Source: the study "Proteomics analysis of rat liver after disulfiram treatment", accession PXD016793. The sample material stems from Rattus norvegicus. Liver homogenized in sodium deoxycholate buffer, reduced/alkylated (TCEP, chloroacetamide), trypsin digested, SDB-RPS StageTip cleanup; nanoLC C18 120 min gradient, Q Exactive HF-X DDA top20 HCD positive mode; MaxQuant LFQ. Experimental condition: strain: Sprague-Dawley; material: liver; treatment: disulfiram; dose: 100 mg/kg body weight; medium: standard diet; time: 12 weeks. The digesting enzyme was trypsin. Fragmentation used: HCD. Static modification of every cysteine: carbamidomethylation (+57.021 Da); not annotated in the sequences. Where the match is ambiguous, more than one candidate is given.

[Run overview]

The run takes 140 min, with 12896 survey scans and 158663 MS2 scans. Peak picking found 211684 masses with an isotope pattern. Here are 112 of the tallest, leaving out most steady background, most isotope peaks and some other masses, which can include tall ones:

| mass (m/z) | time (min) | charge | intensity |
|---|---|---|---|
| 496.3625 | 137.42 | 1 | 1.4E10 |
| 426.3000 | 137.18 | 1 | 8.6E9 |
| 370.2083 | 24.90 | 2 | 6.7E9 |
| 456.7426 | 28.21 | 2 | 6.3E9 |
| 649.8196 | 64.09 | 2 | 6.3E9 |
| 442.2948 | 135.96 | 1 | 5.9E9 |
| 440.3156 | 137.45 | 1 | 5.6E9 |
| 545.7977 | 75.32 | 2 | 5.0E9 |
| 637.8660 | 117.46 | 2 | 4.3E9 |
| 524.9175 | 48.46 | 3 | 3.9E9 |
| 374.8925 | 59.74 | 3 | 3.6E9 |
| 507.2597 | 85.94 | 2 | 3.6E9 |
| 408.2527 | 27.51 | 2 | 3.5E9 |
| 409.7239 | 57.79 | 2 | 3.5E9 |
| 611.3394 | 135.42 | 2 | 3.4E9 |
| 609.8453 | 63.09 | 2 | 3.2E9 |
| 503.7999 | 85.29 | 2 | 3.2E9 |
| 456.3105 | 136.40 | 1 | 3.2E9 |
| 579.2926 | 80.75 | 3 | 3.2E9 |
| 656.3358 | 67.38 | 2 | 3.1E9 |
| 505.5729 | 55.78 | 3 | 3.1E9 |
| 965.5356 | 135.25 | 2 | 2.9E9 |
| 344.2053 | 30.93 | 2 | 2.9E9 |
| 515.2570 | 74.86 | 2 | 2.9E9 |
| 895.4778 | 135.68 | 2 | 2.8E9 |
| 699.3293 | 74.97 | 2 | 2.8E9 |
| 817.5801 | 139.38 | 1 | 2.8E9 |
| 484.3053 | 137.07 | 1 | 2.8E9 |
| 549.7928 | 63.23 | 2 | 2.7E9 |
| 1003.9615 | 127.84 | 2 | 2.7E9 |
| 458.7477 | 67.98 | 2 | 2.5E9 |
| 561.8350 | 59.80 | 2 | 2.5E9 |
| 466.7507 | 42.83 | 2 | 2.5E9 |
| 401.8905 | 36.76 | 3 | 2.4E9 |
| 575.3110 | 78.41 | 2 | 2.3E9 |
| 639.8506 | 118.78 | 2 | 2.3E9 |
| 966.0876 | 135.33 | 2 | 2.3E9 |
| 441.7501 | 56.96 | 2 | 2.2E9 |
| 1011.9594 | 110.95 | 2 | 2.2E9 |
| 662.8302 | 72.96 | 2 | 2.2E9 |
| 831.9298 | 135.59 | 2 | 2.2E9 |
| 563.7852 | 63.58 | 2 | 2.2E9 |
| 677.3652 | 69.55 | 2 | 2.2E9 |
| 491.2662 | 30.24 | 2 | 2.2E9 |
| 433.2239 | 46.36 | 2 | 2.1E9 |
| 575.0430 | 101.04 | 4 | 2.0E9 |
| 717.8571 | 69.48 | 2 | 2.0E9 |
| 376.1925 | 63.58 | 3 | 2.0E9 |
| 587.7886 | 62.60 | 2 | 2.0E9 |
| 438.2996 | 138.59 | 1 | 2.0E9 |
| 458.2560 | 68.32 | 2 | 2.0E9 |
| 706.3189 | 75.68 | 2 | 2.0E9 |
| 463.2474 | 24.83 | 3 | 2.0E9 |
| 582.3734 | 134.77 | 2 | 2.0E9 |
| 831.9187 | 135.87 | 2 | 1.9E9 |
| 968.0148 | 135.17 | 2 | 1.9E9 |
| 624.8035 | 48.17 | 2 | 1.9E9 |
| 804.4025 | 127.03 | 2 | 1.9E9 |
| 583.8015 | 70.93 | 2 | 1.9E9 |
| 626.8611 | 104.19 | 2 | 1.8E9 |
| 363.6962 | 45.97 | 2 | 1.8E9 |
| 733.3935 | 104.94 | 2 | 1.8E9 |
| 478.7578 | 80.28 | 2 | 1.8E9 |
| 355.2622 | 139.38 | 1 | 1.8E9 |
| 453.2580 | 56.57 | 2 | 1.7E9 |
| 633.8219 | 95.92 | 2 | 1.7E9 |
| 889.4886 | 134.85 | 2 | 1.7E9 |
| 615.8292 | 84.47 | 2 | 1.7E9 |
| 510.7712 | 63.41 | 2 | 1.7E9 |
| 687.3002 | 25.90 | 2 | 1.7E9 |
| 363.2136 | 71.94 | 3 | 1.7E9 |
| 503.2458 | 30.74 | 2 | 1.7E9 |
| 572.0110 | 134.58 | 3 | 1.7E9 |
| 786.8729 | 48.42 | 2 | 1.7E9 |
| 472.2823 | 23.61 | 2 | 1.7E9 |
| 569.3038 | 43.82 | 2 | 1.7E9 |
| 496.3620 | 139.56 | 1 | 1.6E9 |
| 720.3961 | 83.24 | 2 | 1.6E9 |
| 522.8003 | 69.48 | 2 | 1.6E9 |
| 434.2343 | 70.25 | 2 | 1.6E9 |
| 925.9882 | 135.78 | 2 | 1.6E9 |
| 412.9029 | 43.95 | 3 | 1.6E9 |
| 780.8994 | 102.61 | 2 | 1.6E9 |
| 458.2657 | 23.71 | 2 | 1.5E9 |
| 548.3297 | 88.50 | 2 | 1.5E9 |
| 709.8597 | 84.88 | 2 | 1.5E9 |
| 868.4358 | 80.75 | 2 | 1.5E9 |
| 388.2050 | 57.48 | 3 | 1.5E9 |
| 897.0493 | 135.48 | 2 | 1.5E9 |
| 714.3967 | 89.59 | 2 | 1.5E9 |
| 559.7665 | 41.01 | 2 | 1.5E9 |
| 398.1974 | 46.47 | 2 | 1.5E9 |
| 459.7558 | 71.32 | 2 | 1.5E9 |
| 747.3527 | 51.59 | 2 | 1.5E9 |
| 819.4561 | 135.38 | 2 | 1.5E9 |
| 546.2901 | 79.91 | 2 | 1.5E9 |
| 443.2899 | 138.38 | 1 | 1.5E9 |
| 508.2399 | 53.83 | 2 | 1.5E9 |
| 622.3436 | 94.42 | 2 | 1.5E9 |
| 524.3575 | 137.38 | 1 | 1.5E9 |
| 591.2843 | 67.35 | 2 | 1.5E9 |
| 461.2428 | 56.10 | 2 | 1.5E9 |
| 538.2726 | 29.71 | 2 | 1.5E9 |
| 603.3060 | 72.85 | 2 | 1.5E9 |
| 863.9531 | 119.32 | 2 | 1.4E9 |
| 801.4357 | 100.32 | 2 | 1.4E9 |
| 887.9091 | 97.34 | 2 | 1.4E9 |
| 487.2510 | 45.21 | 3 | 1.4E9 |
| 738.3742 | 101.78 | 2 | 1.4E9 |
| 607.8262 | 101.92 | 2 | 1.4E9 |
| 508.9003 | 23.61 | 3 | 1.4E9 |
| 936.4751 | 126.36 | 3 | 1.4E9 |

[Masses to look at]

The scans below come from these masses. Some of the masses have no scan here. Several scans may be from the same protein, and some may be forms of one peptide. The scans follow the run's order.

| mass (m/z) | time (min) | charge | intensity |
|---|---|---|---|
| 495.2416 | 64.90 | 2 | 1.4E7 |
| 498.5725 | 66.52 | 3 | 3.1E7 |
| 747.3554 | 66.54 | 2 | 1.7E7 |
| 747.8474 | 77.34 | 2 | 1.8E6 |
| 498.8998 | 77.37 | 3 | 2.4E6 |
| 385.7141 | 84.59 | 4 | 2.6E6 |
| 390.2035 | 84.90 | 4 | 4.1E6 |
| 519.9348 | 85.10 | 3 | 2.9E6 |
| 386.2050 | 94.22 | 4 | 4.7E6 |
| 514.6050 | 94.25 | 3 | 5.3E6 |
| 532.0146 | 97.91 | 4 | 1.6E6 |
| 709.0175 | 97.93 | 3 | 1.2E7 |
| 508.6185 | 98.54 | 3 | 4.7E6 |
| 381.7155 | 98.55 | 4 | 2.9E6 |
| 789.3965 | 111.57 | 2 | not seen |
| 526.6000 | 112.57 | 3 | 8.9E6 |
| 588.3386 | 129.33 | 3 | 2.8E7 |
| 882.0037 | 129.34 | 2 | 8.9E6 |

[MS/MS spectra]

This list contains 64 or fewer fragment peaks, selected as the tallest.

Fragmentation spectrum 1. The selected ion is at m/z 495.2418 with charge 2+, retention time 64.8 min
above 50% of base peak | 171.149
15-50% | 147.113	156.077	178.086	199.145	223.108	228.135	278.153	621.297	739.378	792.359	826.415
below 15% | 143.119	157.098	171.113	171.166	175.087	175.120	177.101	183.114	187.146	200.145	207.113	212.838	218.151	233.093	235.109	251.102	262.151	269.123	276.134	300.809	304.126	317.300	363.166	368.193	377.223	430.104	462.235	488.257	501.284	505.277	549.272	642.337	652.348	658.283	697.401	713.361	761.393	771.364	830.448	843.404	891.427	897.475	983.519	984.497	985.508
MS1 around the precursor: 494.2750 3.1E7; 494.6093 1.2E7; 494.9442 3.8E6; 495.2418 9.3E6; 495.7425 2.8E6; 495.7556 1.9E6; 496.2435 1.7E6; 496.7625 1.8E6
Matches: {"YSSFQVMK": "99%"}
Fragment matches:
| m/z | ion |
|---|---|
| 147.113 | y1 |
| 278.153 | y2 |
| 377.223 | y3 |
| 505.277 | y4 |
| 652.348 | y5 |
| 739.378 | y6 |
| 826.415 | y7 |
| 251.102 | b2 |
| 488.257 | y4-NH3 |
| 233.093 | b2-H2O |
| 223.108 | a2 |
| 363.166 | int(SFQ) |
| 462.235 | int(SFQV) |

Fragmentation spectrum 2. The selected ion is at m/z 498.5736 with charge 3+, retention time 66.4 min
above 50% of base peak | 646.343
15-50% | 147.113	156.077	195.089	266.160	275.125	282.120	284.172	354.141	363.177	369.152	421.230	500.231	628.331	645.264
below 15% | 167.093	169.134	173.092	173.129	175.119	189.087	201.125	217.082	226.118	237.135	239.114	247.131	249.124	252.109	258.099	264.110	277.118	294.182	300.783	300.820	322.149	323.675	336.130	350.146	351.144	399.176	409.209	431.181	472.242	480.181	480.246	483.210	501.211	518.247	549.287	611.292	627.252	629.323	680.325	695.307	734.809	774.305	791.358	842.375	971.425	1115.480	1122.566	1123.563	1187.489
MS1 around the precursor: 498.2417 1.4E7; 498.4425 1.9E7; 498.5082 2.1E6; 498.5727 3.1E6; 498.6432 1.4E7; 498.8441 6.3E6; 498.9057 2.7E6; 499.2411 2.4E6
Matches: {"NHFTVSQAEAFDK": "90%"}
Fragment matches:
| m/z | ion |
|---|---|
| 147.113 | y1 |
| 409.209 | y3 |
| 480.246 | y4 |
| 680.325 | y6 |
| 252.109 | b2 |
| 399.176 | b3 |
| 500.231 | b4 |
| 791.358 | y7-NH3 |

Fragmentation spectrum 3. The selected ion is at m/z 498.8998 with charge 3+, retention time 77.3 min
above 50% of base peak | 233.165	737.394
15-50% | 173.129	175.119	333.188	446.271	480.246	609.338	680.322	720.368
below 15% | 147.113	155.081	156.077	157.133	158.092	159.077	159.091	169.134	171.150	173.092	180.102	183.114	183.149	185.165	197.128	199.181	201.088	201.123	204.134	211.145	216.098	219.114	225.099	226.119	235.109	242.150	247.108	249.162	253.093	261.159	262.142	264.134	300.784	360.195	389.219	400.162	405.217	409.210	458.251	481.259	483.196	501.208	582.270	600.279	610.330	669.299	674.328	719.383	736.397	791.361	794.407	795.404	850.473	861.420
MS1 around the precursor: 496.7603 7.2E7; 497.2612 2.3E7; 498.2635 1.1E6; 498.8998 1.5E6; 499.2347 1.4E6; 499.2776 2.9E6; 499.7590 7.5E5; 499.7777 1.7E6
Against scan 2, this peptide measures about 0.98 Da heavier. Recurring here: scan 2's y1, y3, y4 and y6. Moved by the same mass: scan 2's b2 to 253.093, b3 to 400.162, b4 to 501.208.
Matches: {"N[Deamidated]HFTVSQAEAFDK": "98%"}
Fragment matches:
| m/z | ion |
|---|---|
| 147.113 | y1 |
| 262.142 | y2 |
| 409.210 | y3 |
| 480.246 | y4 |
| 680.322 | y6 |
| 253.093 | b2 |
| 400.162 | b3 |
| 501.208 | b4 |
| 600.279 | b5 |
| 791.361 | y7-NH3 |
| 483.196 | b4-H2O |
| 582.270 | b5-H2O |
| 669.299 | b6-H2O |
| 225.099 | a2 |

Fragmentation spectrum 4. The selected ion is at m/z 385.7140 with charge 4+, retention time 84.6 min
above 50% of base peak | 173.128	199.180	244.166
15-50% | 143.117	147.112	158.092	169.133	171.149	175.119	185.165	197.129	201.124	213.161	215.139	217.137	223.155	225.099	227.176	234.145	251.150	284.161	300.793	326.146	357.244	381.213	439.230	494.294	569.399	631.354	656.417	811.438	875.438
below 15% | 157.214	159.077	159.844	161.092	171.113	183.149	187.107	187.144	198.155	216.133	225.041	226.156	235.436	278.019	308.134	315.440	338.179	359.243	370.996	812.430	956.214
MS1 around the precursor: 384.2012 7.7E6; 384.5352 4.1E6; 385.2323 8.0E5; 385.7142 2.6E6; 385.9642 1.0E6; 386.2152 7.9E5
Matches: {"LITSHLPM[Oxidation]HLFSK": "99%"}
Fragment matches:
| m/z | ion |
|---|---|
| 147.112 | y1 |
| 234.145 | y2 |
| 381.213 | y3 |
| 494.294 | y4 |
| 631.354 | y5 |
| 875.438 | y7 |
| 227.176 | b2 |
| 216.133 | y2-H2O |
| 199.180 | a2 |
| 308.134 | int(TSH-H2O) |
| 326.146 | int(TSH) |
| 338.179 | int(SHL) |
| 439.230 | int(ITSH) |

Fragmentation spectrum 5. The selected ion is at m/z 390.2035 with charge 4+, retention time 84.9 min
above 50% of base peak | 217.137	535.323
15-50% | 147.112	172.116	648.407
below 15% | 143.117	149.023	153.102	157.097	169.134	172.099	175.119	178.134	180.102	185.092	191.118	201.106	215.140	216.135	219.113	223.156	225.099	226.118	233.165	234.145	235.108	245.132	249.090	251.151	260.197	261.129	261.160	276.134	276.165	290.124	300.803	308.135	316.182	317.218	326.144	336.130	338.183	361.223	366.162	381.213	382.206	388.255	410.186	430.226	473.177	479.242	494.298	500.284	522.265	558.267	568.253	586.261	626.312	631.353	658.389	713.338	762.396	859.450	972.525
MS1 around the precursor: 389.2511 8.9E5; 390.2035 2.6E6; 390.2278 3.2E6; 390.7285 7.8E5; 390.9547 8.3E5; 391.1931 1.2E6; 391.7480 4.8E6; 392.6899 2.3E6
Matches: {"LM[Oxidation]TSHLPMHLFSK": "99%"}
Fragment matches:
| m/z | ion |
|---|---|
| 147.112 | y1 |
| 234.145 | y2 |
| 381.213 | y3 |
| 494.298 | y4 |
| 631.353 | y5 |
| 316.182 | y5(2+) |
| 762.396 | y6 |
| 859.450 | y7 |
| 430.226 | y7(2+) |
| 972.525 | y8 |
| 261.129 | b2 |
| 586.261 | b5 |
| 216.135 | y2-H2O |
| 522.265 | b5-CH4SO |
| 568.253 | b5-H2O |
| 558.267 | a5 |
Another precursor seems to contribute: MIFAGIK [z=2] - b2 245.132, y2 260.197, y3 317.218, y4 388.255, y5 535.323, y6 648.407

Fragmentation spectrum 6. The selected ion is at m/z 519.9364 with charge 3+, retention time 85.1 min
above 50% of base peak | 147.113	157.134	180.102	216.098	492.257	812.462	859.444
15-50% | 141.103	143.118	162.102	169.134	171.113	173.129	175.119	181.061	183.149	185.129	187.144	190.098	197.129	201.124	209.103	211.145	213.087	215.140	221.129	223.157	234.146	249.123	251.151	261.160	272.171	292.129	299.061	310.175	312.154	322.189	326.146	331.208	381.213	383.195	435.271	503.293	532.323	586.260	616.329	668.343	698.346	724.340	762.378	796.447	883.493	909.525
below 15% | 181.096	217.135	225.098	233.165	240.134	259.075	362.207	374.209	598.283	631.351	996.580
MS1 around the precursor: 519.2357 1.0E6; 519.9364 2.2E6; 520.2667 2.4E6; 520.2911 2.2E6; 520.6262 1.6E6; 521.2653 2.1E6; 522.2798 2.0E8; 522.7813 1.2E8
The same neutral mass as scan 5, in a different charge state and at about the same time. The peaks in common include that scan's b5, y1, y2, y3, y5 and y7.
Matches: {"LM[Oxidation]TSHLPMHLFSK": "85%"}
Fragment matches:
| m/z | ion |
|---|---|
| 147.113 | y1 |
| 234.146 | y2 |
| 381.213 | y3 |
| 631.351 | y5 |
| 859.444 | y7 |
| 586.260 | b5 |
| 197.129 | b2-CH4SO |

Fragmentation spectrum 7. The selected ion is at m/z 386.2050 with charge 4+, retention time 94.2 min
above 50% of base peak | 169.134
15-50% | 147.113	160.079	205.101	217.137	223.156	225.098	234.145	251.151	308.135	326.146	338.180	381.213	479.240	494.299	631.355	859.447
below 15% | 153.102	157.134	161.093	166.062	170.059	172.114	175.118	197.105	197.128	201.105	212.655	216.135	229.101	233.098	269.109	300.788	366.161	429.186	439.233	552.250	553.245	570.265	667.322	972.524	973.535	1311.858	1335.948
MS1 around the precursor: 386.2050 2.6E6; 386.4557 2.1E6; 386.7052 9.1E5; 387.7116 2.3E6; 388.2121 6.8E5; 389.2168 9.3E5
Relative to scan 5, this peptide measures about 15.99 Da lighter. Shared peaks include scan 5's y1, y2, y3, y4, y5, y7 and y8. Shifted by that mass: scan 5's b5 to 570.265.
Matches: {"LMTSHLPMHLFSK": "99%"}
Fragment matches:
| m/z | ion |
|---|---|
| 147.113 | y1 |
| 234.145 | y2 |
| 381.213 | y3 |
| 494.299 | y4 |
| 631.355 | y5 |
| 859.447 | y7 |
| 972.524 | y8 |
| 570.265 | b5 |
| 216.135 | y2-H2O |
| 217.137 | a2 |
| 308.135 | int(TSH-H2O) |
| 326.146 | int(TSH) |
| 338.180 | int(SHL) |
| 366.161 | int(PMH) |
| 439.233 | int(TSHL) |
| 479.240 | int(HLPM) |
| 973.535 | y8 13C |

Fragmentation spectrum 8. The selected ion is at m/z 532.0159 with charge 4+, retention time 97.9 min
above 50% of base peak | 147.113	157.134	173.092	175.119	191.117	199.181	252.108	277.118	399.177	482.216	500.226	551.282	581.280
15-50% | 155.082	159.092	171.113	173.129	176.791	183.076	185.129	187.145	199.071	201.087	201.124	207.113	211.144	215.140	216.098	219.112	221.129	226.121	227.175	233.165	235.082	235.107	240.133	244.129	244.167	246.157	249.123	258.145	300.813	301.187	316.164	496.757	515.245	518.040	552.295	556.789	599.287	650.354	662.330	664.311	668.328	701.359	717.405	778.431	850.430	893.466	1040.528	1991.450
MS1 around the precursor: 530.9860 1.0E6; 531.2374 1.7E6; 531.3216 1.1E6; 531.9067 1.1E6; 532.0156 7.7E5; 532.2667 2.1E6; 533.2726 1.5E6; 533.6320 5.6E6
Against scan 2, this peptide measures about 631.34 Da heavier. Shared peaks include that scan's b2, b3, b4 and y1. Shifted by that mass: scan 2's y3 to 1040.528 (y8 here).
Matches: {"NHFTVSQAEAFDKVFQEK": "99%"}
Fragment matches:
| m/z | ion |
|---|---|
| 147.113 | y1 |
| 551.282 | y4 |
| 650.354 | y5 |
| 778.431 | y6 |
| 893.466 | y7 |
| 1040.528 | y8 |
| 252.108 | b2 |
| 399.177 | b3 |
| 500.226 | b4 |
| 599.287 | b5 |
| 258.145 | y2-H2O |
| 235.082 | b2-NH3 |
| 482.216 | b4-H2O |
| 581.280 | b5-H2O |
| 668.328 | b6-H2O |

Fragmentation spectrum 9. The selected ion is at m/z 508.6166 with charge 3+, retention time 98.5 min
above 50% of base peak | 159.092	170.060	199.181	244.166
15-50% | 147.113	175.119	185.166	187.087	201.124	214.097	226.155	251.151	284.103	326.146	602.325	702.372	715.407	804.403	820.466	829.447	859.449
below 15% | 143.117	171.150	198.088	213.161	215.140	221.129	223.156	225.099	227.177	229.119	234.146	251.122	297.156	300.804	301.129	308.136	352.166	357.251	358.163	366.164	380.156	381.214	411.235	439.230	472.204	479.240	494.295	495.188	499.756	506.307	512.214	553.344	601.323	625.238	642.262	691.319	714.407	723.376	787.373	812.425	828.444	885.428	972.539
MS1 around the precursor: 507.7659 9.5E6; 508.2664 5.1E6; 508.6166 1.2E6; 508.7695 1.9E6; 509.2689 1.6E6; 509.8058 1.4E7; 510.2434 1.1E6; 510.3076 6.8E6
Compared with scan 4, this peptide measures about 16.00 Da lighter. Recurring here: that scan's b2, y1, y2, y3 and y4. Moved by the same mass: scan 4's y7 to 859.449.
Matches: {"LITSHLPMHLFSK": "99%"}
Fragment matches:
| m/z | ion |
|---|---|
| 147.113 | y1 |
| 234.146 | y2 |
| 381.214 | y3 |
| 494.295 | y4 |
| 859.449 | y7 |
| 972.539 | y8 |
| 227.177 | b2 |
| 199.181 | a2 |

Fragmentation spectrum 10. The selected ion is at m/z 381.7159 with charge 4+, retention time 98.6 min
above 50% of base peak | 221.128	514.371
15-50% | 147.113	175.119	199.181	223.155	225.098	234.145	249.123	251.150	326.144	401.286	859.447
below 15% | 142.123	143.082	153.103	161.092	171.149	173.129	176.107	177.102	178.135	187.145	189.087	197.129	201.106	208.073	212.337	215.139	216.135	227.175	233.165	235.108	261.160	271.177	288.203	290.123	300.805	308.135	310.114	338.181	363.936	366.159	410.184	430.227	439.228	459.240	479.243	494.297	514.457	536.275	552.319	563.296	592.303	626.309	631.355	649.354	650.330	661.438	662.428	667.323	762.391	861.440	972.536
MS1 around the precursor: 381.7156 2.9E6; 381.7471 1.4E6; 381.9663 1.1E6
The same neutral mass as scan 9, in a different charge state and at about the same time. Recurring here: that scan's b2, y1, y2, y4, y7 and y8.
Matches: {"LITSHLPMHLFSK": "99%"}
Fragment matches:
| m/z | ion |
|---|---|
| 147.113 | y1 |
| 234.145 | y2 |
| 494.297 | y4 |
| 631.355 | y5 |
| 762.391 | y6 |
| 859.447 | y7 |
| 430.227 | y7(2+) |
| 972.536 | y8 |
| 227.175 | b2 |
| 552.319 | b5 |
| 216.135 | y2-H2O |
| 199.181 | a2 |
| 308.135 | int(TSH-H2O) |
| 326.144 | int(TSH) |
| 338.181 | int(SHL) |
| 366.159 | int(PMH) |
| 439.228 | int(ITSH) |
| 479.243 | int(HLPM) |
| 626.309 | int(PMHLF) |

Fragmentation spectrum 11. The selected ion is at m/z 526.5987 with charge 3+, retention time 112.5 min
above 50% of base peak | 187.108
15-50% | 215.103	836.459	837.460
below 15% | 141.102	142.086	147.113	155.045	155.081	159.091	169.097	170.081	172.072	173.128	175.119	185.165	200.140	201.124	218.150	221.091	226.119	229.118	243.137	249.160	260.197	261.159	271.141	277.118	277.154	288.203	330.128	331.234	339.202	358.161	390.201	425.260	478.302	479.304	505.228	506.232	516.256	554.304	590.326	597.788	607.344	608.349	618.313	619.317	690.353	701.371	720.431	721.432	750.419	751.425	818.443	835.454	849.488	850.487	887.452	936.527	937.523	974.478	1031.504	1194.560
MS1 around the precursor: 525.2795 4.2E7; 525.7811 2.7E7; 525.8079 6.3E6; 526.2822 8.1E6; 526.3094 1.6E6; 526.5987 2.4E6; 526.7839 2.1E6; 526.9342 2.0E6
Matches: {"GNVLYGSWFEHIR": "90%"}
Fragment matches:
| m/z | ion |
|---|---|
| 175.119 | y1 |
| 288.203 | y2 |
| 425.260 | y3 |
| 554.304 | y4 |
| 701.371 | y5 |
| 887.452 | y6 |
| 974.478 | y7 |
| 1031.504 | y8 |
| 516.256 | y8(2+) |
| 1194.560 | y9 |
| 597.788 | y9(2+) |
| 172.072 | b2 |
| 271.141 | b3 |
| 155.045 | b2-NH3 |
| 159.091 | immonium W |

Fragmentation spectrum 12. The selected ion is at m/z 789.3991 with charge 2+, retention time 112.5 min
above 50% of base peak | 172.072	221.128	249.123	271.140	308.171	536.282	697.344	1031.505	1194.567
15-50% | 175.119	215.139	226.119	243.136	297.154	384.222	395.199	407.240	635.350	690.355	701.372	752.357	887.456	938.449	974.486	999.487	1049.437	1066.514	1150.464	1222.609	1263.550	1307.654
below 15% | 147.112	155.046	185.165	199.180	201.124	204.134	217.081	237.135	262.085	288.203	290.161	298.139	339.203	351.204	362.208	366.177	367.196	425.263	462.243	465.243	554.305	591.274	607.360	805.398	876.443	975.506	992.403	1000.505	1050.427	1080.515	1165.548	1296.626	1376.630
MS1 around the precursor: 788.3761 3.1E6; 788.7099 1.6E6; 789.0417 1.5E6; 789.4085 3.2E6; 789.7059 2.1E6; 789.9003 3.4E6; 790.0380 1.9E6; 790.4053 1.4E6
Same neutral mass as scan 11, in a different charge state and at about the same time. Recurring here: scan 11's y2, y3, y4, y5, y6, y7, y8 and y9.
Matches: {"GNVLYGSWFEHIR": "99%"}
Fragment matches:
| m/z | ion |
|---|---|
| 175.119 | y1 |
| 288.203 | y2 |
| 425.263 | y3 |
| 554.305 | y4 |
| 701.372 | y5 |
| 887.456 | y6 |
| 974.486 | y7 |
| 1031.505 | y8 |
| 1194.567 | y9 |
| 1307.654 | y10 |
| 172.072 | b2 |
| 271.140 | b3 |
| 384.222 | b4 |
| 155.046 | b2-NH3 |
| 367.196 | b4-NH3 |

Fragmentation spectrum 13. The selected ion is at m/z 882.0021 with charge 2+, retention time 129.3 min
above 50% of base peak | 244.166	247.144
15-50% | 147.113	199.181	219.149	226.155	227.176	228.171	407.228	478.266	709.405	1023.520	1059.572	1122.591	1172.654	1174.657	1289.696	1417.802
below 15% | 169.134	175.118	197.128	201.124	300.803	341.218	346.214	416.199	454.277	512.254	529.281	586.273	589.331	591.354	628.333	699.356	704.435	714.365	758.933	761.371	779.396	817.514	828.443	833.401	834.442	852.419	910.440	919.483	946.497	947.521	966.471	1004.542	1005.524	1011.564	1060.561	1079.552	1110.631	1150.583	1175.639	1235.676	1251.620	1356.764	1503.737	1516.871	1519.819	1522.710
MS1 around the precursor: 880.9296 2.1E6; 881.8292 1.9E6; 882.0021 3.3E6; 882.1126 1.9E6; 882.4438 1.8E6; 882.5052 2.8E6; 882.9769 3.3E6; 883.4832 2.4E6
Matches: {"FVVKDEDLILLAYPK": "99%"}
Fragment matches:
| m/z | ion |
|---|---|
| 147.113 | y1 |
| 244.166 | y2 |
| 407.228 | y3 |
| 478.266 | y4 |
| 591.354 | y5 |
| 704.435 | y6 |
| 817.514 | y7 |
| 1174.657 | y10 |
| 1289.696 | y11 |
| 1417.802 | y12 |
| 709.405 | y12(2+) |
| 1516.871 | y13 |
| 758.933 | y13(2+) |
| 247.144 | b2 |
| 346.214 | b3 |
| 589.331 | b5 |
| 833.401 | b7 |
| 946.497 | b8 |
| 1059.572 | b9 |
| 1172.654 | b10 |
| 1356.764 | b12 |
| 1519.819 | b13 |
| 226.155 | y2-H2O |
| 219.149 | a2 |
| 228.171 | int(VK) |
Another precursor seems to contribute: LLGNMIVIMMGHHLGK [z=2] - b2 227.176, y4 454.277, b5 529.281, y7 779.396, y8 910.440, y9 1023.520, y10 1122.591, y11 1235.676

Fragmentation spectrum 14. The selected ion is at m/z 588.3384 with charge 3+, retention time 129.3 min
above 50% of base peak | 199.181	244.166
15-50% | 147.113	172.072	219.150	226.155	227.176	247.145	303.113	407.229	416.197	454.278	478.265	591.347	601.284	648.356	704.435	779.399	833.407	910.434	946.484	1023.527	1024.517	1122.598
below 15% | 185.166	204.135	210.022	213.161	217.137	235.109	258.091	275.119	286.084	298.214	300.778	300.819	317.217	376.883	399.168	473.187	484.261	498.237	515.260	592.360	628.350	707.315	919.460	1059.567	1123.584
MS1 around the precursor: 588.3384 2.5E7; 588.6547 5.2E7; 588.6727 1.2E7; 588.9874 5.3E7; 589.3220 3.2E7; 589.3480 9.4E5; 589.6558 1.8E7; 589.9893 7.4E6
Same neutral mass as scan 13, at another charge and at about the same time. The peaks in common include that scan's b8, b9, y1, y2, y3, y4, y5 and y6.
Matches: {"FVVKDEDLILLAYPK": "99%"}
Fragment matches:
| m/z | ion |
|---|---|
| 147.113 | y1 |
| 244.166 | y2 |
| 407.229 | y3 |
| 478.265 | y4 |
| 591.347 | y5 |
| 704.435 | y6 |
| 247.145 | b2 |
| 833.407 | b7 |
| 946.484 | b8 |
| 1059.567 | b9 |
| 226.155 | y2-H2O |
| 219.150 | a2 |
| 298.214 | int(LLA) |
| 473.187 | int(DEDL) |
Another precursor seems to contribute: LLGNMIVIMMGHHLGK [z=3] - y2 204.135, b2 227.176, y3 317.217, y4 454.278, y6 648.356, y7 779.399, y8 910.434, y9 1023.527, y10 1122.598

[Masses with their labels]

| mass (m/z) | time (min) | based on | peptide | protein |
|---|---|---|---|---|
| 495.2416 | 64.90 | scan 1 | YSSFQVMK | Sult2a1 (or a close relative) |
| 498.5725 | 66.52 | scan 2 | NHFTVSQAEAFDK | Sult2a1 |
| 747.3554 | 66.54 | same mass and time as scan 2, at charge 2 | NHFTVSQAEAFDK | Sult2a1 |
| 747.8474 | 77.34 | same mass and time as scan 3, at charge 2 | N[Deamidated]HFTVSQAEAFDK | Sult2a1 |
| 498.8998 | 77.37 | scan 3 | N[Deamidated]HFTVSQAEAFDK | Sult2a1 |
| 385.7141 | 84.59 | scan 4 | LITSHLPM[Oxidation]HLFSK | Sult2a1 (or a close relative) |
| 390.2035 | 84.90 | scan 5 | LM[Oxidation]TSHLPMHLFSK | a variant or close relative of Sult2a1 |
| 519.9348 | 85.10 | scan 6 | LM[Oxidation]TSHLPMHLFSK | a variant or close relative of Sult2a1 |
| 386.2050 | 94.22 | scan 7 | LMTSHLPMHLFSK | a variant or close relative of Sult2a1 |
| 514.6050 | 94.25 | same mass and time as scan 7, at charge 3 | LMTSHLPMHLFSK | a variant or close relative of Sult2a1 |
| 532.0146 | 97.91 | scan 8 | NHFTVSQAEAFDKVFQEK | Sult2a1 |
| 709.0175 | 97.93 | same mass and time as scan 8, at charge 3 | NHFTVSQAEAFDKVFQEK | Sult2a1 |
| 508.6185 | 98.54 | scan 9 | LITSHLPMHLFSK | Sult2a1 (or a close relative) |
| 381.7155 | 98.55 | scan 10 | LITSHLPMHLFSK | Sult2a1 (or a close relative) |
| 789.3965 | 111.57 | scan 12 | GNVLYGSWFEHIR | Sult2a1 |
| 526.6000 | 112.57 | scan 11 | GNVLYGSWFEHIR | Sult2a1 |
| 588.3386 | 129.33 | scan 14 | FVVKDEDLILLAYPK | Sult2a1 |
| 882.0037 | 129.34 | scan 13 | FVVKDEDLILLAYPK | Sult2a1 |

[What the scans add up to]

- Scans 1, 2, 3, 4, 5, 6, 7, 8, 9, 10, 11, 12, 13 and 14: 7 peptides of Sulfotransferase 2A1 (Sult2a1, P15709) or of its close relatives.